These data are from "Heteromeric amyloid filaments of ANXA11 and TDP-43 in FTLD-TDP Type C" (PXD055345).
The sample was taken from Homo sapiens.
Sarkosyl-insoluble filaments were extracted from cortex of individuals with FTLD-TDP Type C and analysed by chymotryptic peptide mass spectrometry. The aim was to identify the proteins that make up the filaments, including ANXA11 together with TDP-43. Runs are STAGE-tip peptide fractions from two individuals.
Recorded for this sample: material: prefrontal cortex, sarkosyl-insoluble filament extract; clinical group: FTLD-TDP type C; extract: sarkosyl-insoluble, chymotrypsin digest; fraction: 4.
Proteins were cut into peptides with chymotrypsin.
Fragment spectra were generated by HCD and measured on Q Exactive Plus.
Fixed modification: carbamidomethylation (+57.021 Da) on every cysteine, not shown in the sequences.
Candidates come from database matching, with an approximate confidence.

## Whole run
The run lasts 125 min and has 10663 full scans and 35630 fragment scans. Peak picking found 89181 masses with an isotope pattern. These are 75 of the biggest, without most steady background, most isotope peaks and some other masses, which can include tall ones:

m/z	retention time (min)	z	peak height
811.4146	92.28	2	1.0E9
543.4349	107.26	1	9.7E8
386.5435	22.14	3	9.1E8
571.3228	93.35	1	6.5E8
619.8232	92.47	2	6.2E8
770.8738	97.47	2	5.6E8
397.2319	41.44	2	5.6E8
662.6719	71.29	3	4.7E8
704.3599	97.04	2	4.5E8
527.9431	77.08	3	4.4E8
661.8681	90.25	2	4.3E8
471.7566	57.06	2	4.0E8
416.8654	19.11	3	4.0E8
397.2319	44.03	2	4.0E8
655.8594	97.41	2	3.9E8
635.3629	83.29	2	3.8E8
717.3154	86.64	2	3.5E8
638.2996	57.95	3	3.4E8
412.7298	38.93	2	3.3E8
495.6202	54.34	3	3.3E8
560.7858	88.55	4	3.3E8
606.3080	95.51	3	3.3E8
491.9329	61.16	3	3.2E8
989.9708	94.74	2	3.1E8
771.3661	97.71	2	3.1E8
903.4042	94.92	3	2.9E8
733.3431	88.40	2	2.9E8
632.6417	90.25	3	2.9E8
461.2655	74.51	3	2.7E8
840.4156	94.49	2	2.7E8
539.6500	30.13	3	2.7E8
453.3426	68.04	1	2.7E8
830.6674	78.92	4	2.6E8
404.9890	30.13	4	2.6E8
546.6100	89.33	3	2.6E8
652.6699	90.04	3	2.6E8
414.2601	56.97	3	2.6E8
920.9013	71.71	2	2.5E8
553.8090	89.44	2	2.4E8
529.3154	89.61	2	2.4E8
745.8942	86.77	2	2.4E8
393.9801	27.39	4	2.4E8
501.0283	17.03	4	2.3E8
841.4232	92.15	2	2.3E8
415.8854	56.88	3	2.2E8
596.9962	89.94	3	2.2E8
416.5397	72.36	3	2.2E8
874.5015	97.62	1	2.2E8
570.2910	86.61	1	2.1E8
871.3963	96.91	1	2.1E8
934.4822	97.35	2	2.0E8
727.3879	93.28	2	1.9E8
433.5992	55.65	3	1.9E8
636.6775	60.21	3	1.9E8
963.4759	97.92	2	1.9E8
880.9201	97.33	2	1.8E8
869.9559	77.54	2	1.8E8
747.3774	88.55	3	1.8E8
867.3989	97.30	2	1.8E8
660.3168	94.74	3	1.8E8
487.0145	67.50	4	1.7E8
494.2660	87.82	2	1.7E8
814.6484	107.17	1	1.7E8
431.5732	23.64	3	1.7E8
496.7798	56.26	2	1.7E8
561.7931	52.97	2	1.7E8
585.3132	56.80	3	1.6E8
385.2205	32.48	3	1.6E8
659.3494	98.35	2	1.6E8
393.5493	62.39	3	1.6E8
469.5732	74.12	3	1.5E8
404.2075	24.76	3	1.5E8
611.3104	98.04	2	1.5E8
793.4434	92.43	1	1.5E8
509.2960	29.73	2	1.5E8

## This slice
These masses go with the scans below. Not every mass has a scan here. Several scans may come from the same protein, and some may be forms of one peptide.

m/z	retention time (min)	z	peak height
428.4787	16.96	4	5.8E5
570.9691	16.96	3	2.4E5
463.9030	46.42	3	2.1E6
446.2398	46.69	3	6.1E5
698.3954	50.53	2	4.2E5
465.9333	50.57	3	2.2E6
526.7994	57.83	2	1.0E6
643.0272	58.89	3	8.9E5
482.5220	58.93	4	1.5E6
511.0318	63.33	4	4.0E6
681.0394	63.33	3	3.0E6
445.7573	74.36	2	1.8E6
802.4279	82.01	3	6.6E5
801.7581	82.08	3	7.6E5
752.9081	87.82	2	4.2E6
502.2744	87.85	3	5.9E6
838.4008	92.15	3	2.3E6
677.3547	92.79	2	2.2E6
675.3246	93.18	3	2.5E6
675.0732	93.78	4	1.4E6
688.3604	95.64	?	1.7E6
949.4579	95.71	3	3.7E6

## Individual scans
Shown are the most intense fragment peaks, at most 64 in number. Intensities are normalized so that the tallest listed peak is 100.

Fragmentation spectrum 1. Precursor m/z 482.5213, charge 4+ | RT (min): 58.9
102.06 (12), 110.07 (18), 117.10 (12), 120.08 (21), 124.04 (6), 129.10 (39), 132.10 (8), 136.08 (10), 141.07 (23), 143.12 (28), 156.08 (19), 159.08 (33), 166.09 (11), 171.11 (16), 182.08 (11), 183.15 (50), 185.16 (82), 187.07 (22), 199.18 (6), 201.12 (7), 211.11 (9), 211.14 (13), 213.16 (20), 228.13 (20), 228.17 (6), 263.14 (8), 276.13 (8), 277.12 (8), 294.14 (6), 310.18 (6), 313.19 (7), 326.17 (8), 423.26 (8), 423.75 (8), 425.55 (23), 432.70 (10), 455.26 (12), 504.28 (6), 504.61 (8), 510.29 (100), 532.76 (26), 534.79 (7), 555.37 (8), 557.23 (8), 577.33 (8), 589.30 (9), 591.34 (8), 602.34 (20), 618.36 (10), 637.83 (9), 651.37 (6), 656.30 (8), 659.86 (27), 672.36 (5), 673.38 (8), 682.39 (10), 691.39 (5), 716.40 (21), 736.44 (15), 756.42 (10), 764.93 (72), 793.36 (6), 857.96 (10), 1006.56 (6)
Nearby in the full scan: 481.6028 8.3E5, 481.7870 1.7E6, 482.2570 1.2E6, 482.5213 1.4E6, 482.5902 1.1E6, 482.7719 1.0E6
Assigned peaks: imm. E (102.06), imm. F (120.08), y1 (166.09), a2 (185.16), b2 (213.16), y2-18 (276.13), y2-17 (277.12), y2 (294.14), internal-PID (326.17), y13^3 (510.29), y10^2 (602.34), y11^2 (659.86), y12^2 (716.40), y13^2 (764.93), y15^2 (857.96)
Best hit: VIGEPIDERGPIKTKQF
Probability correct: 0.90
From: ATP synthase F(1) complex subunit beta, mitochondrial (ATP5F1B, P06576)

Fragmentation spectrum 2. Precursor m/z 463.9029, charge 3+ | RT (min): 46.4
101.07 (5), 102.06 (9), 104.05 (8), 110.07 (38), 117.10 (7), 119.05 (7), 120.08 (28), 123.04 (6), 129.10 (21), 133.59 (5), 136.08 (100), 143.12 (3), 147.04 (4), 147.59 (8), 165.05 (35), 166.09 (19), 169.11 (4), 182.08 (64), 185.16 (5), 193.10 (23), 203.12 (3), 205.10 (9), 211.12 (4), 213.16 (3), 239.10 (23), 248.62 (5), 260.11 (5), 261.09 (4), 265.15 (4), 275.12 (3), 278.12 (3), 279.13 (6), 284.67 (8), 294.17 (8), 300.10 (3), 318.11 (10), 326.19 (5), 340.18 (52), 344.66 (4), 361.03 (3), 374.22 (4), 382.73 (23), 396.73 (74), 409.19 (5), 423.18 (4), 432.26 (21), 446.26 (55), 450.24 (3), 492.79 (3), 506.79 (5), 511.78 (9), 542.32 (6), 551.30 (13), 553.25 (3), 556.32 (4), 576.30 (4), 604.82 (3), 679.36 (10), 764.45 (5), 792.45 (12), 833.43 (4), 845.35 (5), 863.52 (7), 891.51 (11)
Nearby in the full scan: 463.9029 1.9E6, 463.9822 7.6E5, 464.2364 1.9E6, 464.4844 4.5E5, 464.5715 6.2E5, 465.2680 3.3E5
Assigned peaks: imm. Q (101.07), imm. E (102.06), imm. M (104.05), imm. H (110.07), imm. Y (136.08), y1 (182.08), internal-LV-28 (185.16), internal-LV (213.16), y2 (239.10), internal-ME (261.09), internal-MEG-18 (300.10), internal-MEG (318.11), b6^2 (340.18), b7^2 (396.73), b8^2 (446.26), internal-AHQL (450.24), b9^2 (511.78), b5 (551.30), b10^2 (576.30), b6 (679.36), a7 (764.45), b7 (792.45), a8 (863.52), b8 (891.51)
Best hit: VSRAHQLVMEGY
Probability correct: 0.99
From: Serine/threonine-protein phosphatase 2A catalytic subunit alpha isoform (PPP2CA, P67775) (or a close relative)

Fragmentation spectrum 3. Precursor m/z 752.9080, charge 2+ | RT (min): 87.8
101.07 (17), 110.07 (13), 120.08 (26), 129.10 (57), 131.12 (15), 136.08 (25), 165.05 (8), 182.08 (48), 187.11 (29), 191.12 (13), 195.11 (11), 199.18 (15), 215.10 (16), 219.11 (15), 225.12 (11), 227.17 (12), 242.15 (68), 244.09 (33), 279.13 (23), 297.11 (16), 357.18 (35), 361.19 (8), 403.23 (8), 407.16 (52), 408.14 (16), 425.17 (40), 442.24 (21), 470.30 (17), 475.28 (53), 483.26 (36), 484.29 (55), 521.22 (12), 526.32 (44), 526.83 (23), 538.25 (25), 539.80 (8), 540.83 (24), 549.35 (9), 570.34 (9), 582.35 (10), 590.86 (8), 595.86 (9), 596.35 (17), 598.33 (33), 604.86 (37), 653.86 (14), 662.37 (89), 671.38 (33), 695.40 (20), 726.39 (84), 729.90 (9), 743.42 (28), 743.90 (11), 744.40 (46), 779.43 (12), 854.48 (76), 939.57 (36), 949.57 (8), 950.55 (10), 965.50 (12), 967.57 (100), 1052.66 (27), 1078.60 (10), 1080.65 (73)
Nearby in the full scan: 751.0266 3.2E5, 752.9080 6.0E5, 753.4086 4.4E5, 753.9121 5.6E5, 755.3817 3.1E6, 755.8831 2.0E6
Assigned peaks: imm. Q (101.07), imm. Y (136.08), y1 (182.08), a2 (187.11), internal-IL-28 (199.18), b2 (215.10), internal-IL (227.17), internal-LQ (242.15), internal-QD (244.09), y2 (297.11), internal-LQD (357.18), y3-18 (407.16), y3-17 (408.14), y3 (425.17), b4 (442.24), b9-18^2 (475.28), b9^2 (484.29), y4-17 (521.22), y4 (538.25), b10^2 (540.83), b11-18^2 (595.86), b11-17^2 (596.35), b6 (598.33), b11^2 (604.86), b12-17^2 (653.86), b12^2 (662.37), y12^2 (695.40), b7 (726.39), prec-18^2 (743.90), prec-17^2 (744.40), y6 (779.43), b8 (854.48), a9 (939.57), b9-17 (950.55), b9 (967.57), a10 (1052.66), b10 (1080.65)
Best hit: DVARGVQKILQDY
Probability correct: 0.99
From: ATP synthase F(1) complex subunit beta, mitochondrial (ATP5F1B, P06576)

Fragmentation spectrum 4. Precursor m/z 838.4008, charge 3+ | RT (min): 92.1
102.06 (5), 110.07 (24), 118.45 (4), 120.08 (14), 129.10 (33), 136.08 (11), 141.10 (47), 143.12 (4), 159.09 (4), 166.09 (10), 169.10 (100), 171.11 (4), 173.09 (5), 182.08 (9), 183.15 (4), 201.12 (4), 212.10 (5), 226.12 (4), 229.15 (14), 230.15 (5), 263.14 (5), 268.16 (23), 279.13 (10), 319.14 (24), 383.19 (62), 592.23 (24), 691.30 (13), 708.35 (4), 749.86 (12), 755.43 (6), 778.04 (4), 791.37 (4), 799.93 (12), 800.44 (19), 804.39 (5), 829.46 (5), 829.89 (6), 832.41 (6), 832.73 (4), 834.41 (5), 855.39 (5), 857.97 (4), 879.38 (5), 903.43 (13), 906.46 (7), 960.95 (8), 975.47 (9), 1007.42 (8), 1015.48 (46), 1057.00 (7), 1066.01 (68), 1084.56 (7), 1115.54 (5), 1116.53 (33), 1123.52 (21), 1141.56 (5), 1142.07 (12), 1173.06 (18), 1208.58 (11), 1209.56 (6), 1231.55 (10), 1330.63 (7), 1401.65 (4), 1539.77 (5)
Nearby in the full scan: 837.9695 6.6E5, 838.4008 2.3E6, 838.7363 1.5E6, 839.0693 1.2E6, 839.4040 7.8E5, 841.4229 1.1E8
Assigned peaks: imm. E (102.06), imm. H (110.07), imm. Y (136.08), a2 (141.10), internal-AV-28 (143.12), b2 (169.10), internal-AV (171.11), y1 (182.08), internal-PN (212.10), b3 (268.16), y2 (319.14), b4 (383.19), y5 (592.23), y6 (691.30), b14^2 (749.86), y7 (804.39), prec-17^3 (832.73), y16^2 (903.43), y17^2 (960.95), y9 (1015.48), y19-18^2 (1057.00), y19^2 (1066.01), y20^2 (1123.52), y21^2 (1173.06), y22^2 (1208.58)
Best hit: PAVDPLDSTSRIMDPNIVGSEHY
Probability correct: 0.99
From: ATP synthase F(1) complex subunit beta, mitochondrial (ATP5F1B, P06576)

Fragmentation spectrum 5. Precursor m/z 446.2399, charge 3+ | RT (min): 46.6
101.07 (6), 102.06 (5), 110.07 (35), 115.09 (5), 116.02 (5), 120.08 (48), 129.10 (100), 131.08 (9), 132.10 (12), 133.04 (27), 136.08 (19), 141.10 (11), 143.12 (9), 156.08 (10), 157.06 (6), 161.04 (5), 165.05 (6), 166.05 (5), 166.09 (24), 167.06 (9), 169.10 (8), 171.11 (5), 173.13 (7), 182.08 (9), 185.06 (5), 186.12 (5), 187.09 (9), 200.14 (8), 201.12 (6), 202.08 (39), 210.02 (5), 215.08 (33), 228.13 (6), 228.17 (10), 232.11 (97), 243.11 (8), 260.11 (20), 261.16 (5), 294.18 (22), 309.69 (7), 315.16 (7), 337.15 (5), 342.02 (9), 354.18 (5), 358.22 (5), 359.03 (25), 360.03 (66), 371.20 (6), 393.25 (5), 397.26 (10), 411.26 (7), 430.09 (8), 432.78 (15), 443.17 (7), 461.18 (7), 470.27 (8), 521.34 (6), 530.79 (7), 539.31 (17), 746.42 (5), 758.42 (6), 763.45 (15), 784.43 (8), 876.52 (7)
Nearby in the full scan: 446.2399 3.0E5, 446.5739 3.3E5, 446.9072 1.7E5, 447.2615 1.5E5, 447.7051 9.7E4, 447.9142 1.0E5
Assigned peaks: imm. Q (101.07), imm. F (120.08), a1 (133.04), y1 (166.09), a2 (232.11), b2 (260.11), y2 (294.18), internal-SNI (315.16), internal-NQK (371.20), y3 (393.25), b4-18 (443.17), b4 (461.18), internal-NQKV (470.27), y4 (521.34), y9-17^2 (530.79), y9^2 (539.31), y6-17 (746.42), y6 (763.45), y7 (876.52)
Best hit: CVSNINQKVKF
Probability correct: 0.99
From: Phenylalanine--tRNA ligase, mitochondrial (FARS2, O95363)

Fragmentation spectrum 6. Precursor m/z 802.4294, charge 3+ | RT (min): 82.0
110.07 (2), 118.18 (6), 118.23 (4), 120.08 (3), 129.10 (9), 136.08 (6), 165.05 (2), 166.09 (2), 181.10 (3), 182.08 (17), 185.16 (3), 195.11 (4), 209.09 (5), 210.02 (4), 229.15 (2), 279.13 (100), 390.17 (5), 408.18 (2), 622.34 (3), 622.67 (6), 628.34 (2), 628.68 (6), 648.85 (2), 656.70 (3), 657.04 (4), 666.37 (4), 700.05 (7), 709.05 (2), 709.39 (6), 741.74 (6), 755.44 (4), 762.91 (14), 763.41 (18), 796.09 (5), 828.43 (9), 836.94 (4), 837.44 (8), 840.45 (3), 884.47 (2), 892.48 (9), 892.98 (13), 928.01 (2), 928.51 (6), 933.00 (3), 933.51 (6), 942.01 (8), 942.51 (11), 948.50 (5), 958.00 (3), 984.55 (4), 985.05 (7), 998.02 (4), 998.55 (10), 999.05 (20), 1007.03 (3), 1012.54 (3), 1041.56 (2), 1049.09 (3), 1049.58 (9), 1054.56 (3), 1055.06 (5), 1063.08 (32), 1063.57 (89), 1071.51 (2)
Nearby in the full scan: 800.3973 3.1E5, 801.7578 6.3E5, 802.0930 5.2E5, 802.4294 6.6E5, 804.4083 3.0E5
Assigned peaks: imm. Y (136.08), y1 (182.08), y2 (279.13), y3-18 (390.17), y3 (408.18), b11^2 (648.85), b7 (755.44), b13^2 (762.91), b13^2 M+1 (763.41), b14^2 (828.43), b15^2 (892.48), b15^2 M+1 (892.98), b16-18^2 (933.00), b16-18^2 M+1 (933.51), b16^2 (942.01), b16^2 M+1 (942.51), a9 (984.55), b17^2 (998.55), b17^2 M+1 (999.05), b9 (1012.54), b18-17^2 (1054.56), b18-17^2 M+1 (1055.06), b18^2 (1063.08), b18^2 M+1 (1063.57)
Best hit: RTVVIGEQEQRIDMKVIEPY picked at isotope +2
Probability correct: 0.99
From: Protein prune homolog 2 (PRUNE2, Q8WUY3)

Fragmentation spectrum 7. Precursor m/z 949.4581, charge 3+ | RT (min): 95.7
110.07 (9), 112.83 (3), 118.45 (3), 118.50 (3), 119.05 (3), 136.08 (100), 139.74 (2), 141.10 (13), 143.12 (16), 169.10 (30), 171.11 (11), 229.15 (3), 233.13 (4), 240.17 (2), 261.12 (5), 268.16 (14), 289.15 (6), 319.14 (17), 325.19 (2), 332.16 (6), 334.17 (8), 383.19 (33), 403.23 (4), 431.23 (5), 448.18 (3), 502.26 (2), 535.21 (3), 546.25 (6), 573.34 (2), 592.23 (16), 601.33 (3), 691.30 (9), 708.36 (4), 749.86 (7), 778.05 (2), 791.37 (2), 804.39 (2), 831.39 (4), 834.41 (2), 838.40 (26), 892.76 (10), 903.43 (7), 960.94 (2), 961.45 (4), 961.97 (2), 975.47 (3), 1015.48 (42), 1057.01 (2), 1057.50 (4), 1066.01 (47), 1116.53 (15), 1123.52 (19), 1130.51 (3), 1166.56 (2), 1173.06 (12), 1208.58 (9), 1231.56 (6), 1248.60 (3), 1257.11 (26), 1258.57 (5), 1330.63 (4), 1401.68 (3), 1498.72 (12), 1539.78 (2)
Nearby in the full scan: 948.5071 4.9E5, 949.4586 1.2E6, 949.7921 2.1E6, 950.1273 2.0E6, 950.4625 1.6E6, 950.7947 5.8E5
Against scan 4, this peptide measures about 333.17 Da heavier. The peaks in common include scan 4's y7, y9, y16^2, y17^2, y19^2, y20^2, y21^2 and y22^2. Moved by the same mass: scan 4's b2 to 502.26 (b5 here), b3 to 601.33 (b6 here).
Assigned peaks: imm. H (110.07), imm. Y (136.08), internal-PA-28 (141.10), a2 (143.12), internal-PA (169.10), b2 (171.11), internal-YP-28 (233.13), internal-YP (261.12), internal-PAV (268.16), y2 (319.14), internal-PNI (325.19), internal-YPA (332.16), b3 (334.17), internal-PAVD (383.19), a4 (403.23), b4 (431.23), y3 (448.18), b5 (502.26), y4 (535.21), a6 (573.34), y5 (592.23), b6 (601.33), y6 (691.30), y7 (804.39), y23^3 (838.40), y24^3 (892.76), y16^2 (903.43), y17^2 (960.94), y9 (1015.48), y19-18^2 (1057.01), y19-17^2 (1057.50), y19^2 (1066.01), y20^2 (1123.52), y10 (1130.51), y21^2 (1173.06), y22^2 (1208.58), y23^2 (1257.11)
Best hit: GIYPAVDPLDSTSRIMDPNIVGSEHY
Probability correct: 0.99
From: ATP synthase F(1) complex subunit beta, mitochondrial (ATP5F1B, P06576)

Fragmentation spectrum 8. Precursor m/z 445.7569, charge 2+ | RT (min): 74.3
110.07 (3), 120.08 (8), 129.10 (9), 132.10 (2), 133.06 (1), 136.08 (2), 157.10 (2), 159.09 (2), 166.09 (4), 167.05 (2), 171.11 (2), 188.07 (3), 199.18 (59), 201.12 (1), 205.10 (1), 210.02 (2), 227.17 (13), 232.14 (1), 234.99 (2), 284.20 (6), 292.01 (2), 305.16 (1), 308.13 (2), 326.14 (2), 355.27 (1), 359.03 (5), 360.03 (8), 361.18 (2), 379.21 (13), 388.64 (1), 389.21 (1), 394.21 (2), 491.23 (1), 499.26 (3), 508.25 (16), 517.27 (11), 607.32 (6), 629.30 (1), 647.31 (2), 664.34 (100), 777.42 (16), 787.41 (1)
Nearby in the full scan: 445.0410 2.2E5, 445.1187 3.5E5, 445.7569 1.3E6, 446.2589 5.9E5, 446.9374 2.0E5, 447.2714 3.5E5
Assigned peaks: imm. F (120.08), internal-GV-28 (129.10), internal-GV (157.10), y1 (166.09), internal-LG (171.11), a2 (199.18), b2 (227.17), b3 (284.20), y2-17 (305.16), y3 (379.21), y7^2 (389.21), y4-17 (491.23), y4 (508.25), y5 (607.32), y6-17 (647.31), y6 (664.34), y7 (777.42)
Best hit: LLGVEGRF
Probability correct: 0.99
From: Phenylalanine--tRNA ligase, mitochondrial (FARS2, O95363)

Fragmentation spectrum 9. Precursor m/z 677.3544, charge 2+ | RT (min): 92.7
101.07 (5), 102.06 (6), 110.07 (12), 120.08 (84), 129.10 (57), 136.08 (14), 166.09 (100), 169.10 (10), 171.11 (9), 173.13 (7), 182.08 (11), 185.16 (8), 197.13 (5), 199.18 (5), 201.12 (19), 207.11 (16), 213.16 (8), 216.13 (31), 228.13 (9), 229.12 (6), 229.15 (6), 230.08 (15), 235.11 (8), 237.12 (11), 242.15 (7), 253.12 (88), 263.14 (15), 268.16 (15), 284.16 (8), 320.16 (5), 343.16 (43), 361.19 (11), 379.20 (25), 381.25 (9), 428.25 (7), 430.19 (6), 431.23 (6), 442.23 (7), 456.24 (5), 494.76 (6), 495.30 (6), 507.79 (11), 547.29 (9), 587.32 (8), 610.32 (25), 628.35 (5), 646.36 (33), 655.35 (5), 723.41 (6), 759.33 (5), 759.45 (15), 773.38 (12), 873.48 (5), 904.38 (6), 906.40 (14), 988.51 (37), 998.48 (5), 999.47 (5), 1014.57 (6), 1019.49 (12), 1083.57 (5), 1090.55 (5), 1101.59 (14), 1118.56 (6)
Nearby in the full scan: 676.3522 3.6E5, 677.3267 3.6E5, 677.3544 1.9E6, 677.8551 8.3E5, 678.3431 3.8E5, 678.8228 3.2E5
Assigned peaks: imm. F (120.08), imm. Y (136.08), y1 (166.09), internal-PA (169.10), internal-AV (171.11), internal-IS-28 (173.13), internal-VI-28 (185.16), internal-IS (201.12), internal-VI (213.16), b2 (216.13), internal-IN (228.13), internal-DI (229.12), internal-ND (230.08), y2-18 (235.11), y2 (253.12), internal-PAV (268.16), internal-IND (343.16), b3-18 (361.19), b3 (379.20), internal-PAVI (381.25), internal-NDIS (430.19), internal-YPAV (431.23), internal-VIND (442.23), internal-INDI (456.24), b9^2 (494.76), b5 (547.29), internal-PAVIND (610.32), b6-18 (628.35), b6 (646.36), b8 (873.48), b9 (988.51), b10-18 (1083.57), b10 (1101.59)
Best hit: SKYPAVINDISF
Probability correct: 0.99
From: Phenylalanine--tRNA ligase, mitochondrial (FARS2, O95363)

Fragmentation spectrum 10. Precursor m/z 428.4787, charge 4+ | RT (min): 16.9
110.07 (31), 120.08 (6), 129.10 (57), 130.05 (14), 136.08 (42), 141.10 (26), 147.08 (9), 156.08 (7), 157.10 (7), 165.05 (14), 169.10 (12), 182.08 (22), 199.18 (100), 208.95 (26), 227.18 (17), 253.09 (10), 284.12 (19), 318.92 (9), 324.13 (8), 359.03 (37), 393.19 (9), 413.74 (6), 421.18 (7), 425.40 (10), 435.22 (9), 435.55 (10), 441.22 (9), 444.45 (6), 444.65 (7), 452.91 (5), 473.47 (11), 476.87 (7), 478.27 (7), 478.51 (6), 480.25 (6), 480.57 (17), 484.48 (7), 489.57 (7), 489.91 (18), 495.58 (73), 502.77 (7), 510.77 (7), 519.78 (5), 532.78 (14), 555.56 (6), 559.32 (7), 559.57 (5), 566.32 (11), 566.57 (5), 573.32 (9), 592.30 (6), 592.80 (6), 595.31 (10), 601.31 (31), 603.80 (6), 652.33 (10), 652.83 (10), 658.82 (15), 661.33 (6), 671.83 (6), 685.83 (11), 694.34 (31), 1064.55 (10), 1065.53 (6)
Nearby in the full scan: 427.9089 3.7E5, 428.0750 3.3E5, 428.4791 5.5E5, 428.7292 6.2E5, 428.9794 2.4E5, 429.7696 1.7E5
Assigned peaks: imm. H (110.07), imm. Y (136.08), internal-PA-28 (141.10), internal-PA (169.10), y1 (182.08), a2 (199.18), b2 (227.18), internal-DH (253.09), internal-PAD (284.12), internal-ADH (324.13), internal-PADH (421.18), y13^3 (495.58), y9^2 (532.78), y10-18^2 (592.30), y10-17^2 (592.80), y10^2 (601.31), y11^2 (658.82), y12-17^2 (685.83), y12^2 (694.34), y9 (1064.55)
Best hit: LIPADHPSRKKGDNY
Probability correct: 0.90
From: Phenylalanine--tRNA ligase, mitochondrial (FARS2, O95363)

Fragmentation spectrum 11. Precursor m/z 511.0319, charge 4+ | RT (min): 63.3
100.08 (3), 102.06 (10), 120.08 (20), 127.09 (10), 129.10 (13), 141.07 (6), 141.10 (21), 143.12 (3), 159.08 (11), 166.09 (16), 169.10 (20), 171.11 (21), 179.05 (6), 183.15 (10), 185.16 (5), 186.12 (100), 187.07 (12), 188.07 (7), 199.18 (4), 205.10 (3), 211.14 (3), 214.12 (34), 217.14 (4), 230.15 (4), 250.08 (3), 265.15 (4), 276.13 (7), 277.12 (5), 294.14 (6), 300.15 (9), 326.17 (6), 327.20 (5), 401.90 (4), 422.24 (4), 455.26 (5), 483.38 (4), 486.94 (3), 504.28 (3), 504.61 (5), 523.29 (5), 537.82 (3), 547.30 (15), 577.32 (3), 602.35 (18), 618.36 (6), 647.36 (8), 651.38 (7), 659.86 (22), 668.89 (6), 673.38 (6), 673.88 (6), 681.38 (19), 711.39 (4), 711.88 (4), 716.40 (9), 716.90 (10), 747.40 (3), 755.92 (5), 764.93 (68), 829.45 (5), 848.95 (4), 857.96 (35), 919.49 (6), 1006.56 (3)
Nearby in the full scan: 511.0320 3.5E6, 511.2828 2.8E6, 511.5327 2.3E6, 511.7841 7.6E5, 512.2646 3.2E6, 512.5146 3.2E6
Relative to scan 1, this peptide measures about 114.04 Da heavier. Recurring here: scan 1's y1, y2, y10^2, y11^2, y12^2, y13^2 and y15^2. Shifted by that mass: scan 1's b2 to 327.20 (b3 here).
Assigned peaks: imm. E (102.06), imm. F (120.08), internal-IG-28 (143.12), internal-GE-28 (159.08), y1 (166.09), internal-IG (171.11), internal-PI-28 (183.15), a2 (186.12), internal-GE (187.07), internal-PI (211.14), b2 (214.12), internal-KT (230.15), y2-18 (276.13), y2-17 (277.12), y2 (294.14), internal-IGE (300.15), internal-PID (326.17), b3 (327.20), y10^3 (401.90), y3 (422.24), y4 (523.29), y9^2 (537.82), y10^2 (602.35), y5 (651.38), y11^2 (659.86), y12^2 (716.40), y12^2 M+1 (716.90), y13-18^2 (755.92), y13^2 (764.93), y14^2 (829.45), y15-18^2 (848.95), y15^2 (857.96)
Best hit: NVIGEPIDERGPIKTKQF
Probability correct: 0.99
From: ATP synthase F(1) complex subunit beta, mitochondrial (ATP5F1B, P06576)

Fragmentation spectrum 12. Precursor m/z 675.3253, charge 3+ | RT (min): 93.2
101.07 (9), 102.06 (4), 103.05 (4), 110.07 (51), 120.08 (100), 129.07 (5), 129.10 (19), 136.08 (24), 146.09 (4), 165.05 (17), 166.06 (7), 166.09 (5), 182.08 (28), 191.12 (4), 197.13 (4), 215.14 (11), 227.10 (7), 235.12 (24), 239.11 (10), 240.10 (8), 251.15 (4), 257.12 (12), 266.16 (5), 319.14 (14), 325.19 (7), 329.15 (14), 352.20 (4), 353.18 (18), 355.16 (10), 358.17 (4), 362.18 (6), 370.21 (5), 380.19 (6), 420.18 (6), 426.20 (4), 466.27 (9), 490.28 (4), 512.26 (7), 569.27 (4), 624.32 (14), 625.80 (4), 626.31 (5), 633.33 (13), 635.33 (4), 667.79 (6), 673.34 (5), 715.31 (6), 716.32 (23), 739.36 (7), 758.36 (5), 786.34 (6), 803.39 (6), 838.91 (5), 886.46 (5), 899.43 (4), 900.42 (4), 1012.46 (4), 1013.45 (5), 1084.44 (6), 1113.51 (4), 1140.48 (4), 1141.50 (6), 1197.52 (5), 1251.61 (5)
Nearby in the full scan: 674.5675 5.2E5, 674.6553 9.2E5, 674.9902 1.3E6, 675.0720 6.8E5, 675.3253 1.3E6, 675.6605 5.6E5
Assigned peaks: a1 (101.07), imm. E (102.06), imm. H (110.07), imm. F (120.08), internal-AG (129.07), imm. Y (136.08), y1 (182.08), internal-PE (227.10), b2-18 (239.11), b2-17 (240.10), internal-HL (251.15), b2 (257.12), y2 (329.15), b3-18 (352.20), b3-17 (353.18), internal-PEQ (355.16), b3 (370.21), internal-PEQA (426.20), b4-17 (466.27), b10-18^2 (569.27), b11-17^2 (626.31), b13-17^2 (739.36), b14-17^2 (803.39), b15-17^2 (838.91), b11-17 (1251.61)
Best hit: QQILAGEYDHLPEQAFY picked at isotope +2
Probability correct: 0.90
From: ATP synthase F(1) complex subunit beta, mitochondrial (ATP5F1B, P06576)

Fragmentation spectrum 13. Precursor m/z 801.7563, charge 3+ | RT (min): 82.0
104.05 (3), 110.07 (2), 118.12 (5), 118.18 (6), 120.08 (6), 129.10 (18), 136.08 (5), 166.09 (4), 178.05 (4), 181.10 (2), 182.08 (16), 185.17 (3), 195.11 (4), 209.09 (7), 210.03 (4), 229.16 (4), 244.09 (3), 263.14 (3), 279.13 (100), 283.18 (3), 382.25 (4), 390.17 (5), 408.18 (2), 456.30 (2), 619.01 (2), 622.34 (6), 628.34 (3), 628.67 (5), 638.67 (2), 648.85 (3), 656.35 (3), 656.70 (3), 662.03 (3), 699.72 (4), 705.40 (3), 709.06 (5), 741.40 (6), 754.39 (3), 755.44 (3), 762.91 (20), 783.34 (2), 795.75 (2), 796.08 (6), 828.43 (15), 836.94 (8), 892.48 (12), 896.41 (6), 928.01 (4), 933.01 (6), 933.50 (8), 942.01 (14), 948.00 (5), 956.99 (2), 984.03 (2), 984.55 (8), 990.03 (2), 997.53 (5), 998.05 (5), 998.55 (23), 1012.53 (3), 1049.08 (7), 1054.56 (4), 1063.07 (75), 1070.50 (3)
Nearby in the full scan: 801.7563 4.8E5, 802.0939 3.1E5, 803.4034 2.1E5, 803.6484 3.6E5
Assigned peaks: imm. M (104.05), imm. Y (136.08), y1 (182.08), y2 (279.13), y3-18 (390.17), y3 (408.18), b4 (456.30), b11^2 (648.85), b12^2 (705.40), b13-17^2 (754.39), b7 (755.44), b13^2 (762.91), prec-18^3 (795.75), prec-17^3 (796.08), b14^2 (828.43), b15^2 (892.48), b16-18^2 (933.01), b16-17^2 (933.50), b16^2 (942.01), b17-17^2 (990.03), b17^2 (998.55), b18-17^2 (1054.56), b18^2 (1063.07)
Best hit: RTVVIGEQEQRIDMKVIEPY
Probability correct: 0.90
From: Protein prune homolog 2 (PRUNE2, Q8WUY3)

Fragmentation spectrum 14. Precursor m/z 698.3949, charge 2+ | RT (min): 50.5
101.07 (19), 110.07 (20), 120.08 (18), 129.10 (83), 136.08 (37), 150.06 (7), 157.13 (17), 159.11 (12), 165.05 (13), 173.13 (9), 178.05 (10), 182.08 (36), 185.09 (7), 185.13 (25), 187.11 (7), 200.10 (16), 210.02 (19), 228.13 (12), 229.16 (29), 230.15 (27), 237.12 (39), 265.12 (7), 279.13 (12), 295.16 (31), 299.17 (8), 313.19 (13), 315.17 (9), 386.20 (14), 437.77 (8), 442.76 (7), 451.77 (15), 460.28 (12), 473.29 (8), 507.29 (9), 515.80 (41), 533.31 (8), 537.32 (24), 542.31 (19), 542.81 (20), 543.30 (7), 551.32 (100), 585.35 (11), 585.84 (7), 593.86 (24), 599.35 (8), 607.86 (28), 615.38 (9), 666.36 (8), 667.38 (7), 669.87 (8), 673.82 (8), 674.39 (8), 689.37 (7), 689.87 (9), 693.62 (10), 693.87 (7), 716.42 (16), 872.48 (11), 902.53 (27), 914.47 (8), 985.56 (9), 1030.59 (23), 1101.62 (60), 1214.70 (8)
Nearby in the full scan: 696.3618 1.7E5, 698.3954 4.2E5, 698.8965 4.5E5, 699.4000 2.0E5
Assigned peaks: imm. Q (101.07), imm. Y (136.08), internal-AI-28 (157.13), internal-SV-28 (159.11), y1 (182.08), internal-AI (185.13), internal-SV (187.11), internal-QA (200.10), internal-VQ (228.13), b2 (230.15), y2 (295.16), internal-VQA (299.17), internal-QAI (313.19), internal-SVQ (315.17), internal-SVQA (386.20), b9-18^2 (442.76), b9^2 (451.77), b10-17^2 (507.29), b10^2 (515.80), b11-18^2 (542.31), b11-17^2 (542.81), b11^2 (551.32), b12-17^2 (599.35), b12^2 (607.86), b6 (615.38), b7 (716.42), b9 (902.53), b10 (1030.59), b11 (1101.62), b12 (1214.70)
Best hit: TKKGSITSVQAIY
Probability correct: 0.99
From: ATP synthase F(1) complex subunit beta, mitochondrial (ATP5F1B, P06576)

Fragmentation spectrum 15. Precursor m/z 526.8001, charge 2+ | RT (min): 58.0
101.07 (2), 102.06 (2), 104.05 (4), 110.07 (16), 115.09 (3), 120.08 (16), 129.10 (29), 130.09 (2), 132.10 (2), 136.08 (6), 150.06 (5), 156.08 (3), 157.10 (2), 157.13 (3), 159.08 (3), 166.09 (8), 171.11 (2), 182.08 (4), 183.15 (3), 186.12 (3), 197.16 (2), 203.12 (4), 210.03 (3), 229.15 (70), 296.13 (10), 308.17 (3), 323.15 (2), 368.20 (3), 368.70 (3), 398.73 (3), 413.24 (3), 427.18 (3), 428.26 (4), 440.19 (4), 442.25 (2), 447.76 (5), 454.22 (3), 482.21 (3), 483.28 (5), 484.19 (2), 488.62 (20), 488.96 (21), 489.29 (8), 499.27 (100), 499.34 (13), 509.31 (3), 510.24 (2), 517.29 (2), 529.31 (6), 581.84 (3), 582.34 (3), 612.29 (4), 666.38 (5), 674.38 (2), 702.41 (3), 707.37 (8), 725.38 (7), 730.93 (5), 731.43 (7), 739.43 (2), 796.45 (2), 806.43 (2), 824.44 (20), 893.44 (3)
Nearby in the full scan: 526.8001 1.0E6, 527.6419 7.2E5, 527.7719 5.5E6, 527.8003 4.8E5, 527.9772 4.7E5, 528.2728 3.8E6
Assigned peaks: imm. M (104.05), imm. H (110.07), y1 (132.10), b2 (159.08), y2 (229.15), b3 (296.13), b4 (427.18), y8^2 (447.76), b5 (484.19), b6 (612.29), b7-18 (707.37), b7 (725.38), a8 (796.45), b8-18 (806.43), b8 (824.44)
Best hit: TGHMGKLVPL
Probability correct: 0.99
From: ATP synthase F(1) complex subunit beta, mitochondrial (ATP5F1B, P06576)

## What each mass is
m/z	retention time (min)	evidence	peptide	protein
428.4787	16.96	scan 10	LIPADHPSRKKGDNY	FARS2
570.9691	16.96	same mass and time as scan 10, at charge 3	LIPADHPSRKKGDNY	FARS2
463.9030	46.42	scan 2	VSRAHQLVMEGY	PPP2CA (or a close relative)
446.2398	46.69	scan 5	CVSNINQKVKF	FARS2
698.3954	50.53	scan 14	TKKGSITSVQAIY	ATP5F1B
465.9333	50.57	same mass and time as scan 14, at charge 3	TKKGSITSVQAIY	ATP5F1B
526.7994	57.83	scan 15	TGHMGKLVPL	ATP5F1B
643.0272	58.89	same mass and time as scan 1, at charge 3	VIGEPIDERGPIKTKQF	ATP5F1B
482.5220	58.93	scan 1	VIGEPIDERGPIKTKQF	ATP5F1B
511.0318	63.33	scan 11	NVIGEPIDERGPIKTKQF	ATP5F1B
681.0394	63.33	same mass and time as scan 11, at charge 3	NVIGEPIDERGPIKTKQF	ATP5F1B
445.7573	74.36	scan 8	LLGVEGRF	FARS2
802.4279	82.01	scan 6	RTVVIGEQEQRIDMKVIEPY picked at isotope +2	PRUNE2
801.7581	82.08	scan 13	RTVVIGEQEQRIDMKVIEPY	PRUNE2
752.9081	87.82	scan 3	DVARGVQKILQDY	ATP5F1B
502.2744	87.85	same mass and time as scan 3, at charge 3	DVARGVQKILQDY	ATP5F1B
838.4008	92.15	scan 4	PAVDPLDSTSRIMDPNIVGSEHY	ATP5F1B
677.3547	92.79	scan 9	SKYPAVINDISF	FARS2
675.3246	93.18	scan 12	QQILAGEYDHLPEQAFY picked at isotope +2	ATP5F1B
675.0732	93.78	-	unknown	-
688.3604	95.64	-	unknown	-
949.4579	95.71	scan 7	GIYPAVDPLDSTSRIMDPNIVGSEHY	ATP5F1B

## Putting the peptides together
- Scans 1, 3, 4, 7, 11, 12, 14 and 15: 8 peptides of ATP synthase F(1) complex subunit beta, mitochondrial (ATP5F1B, P06576). These scans cover residues 146-163, 349-361, 393-431, 475-484 and 492-508 of its 529 residues.
- Scans 5, 8, 9 and 10: 4 peptides of Phenylalanine--tRNA ligase, mitochondrial (FARS2, O95363). These scans cover residues 130-144, 344-354, 358-369 and 444-451 of its 451 residues.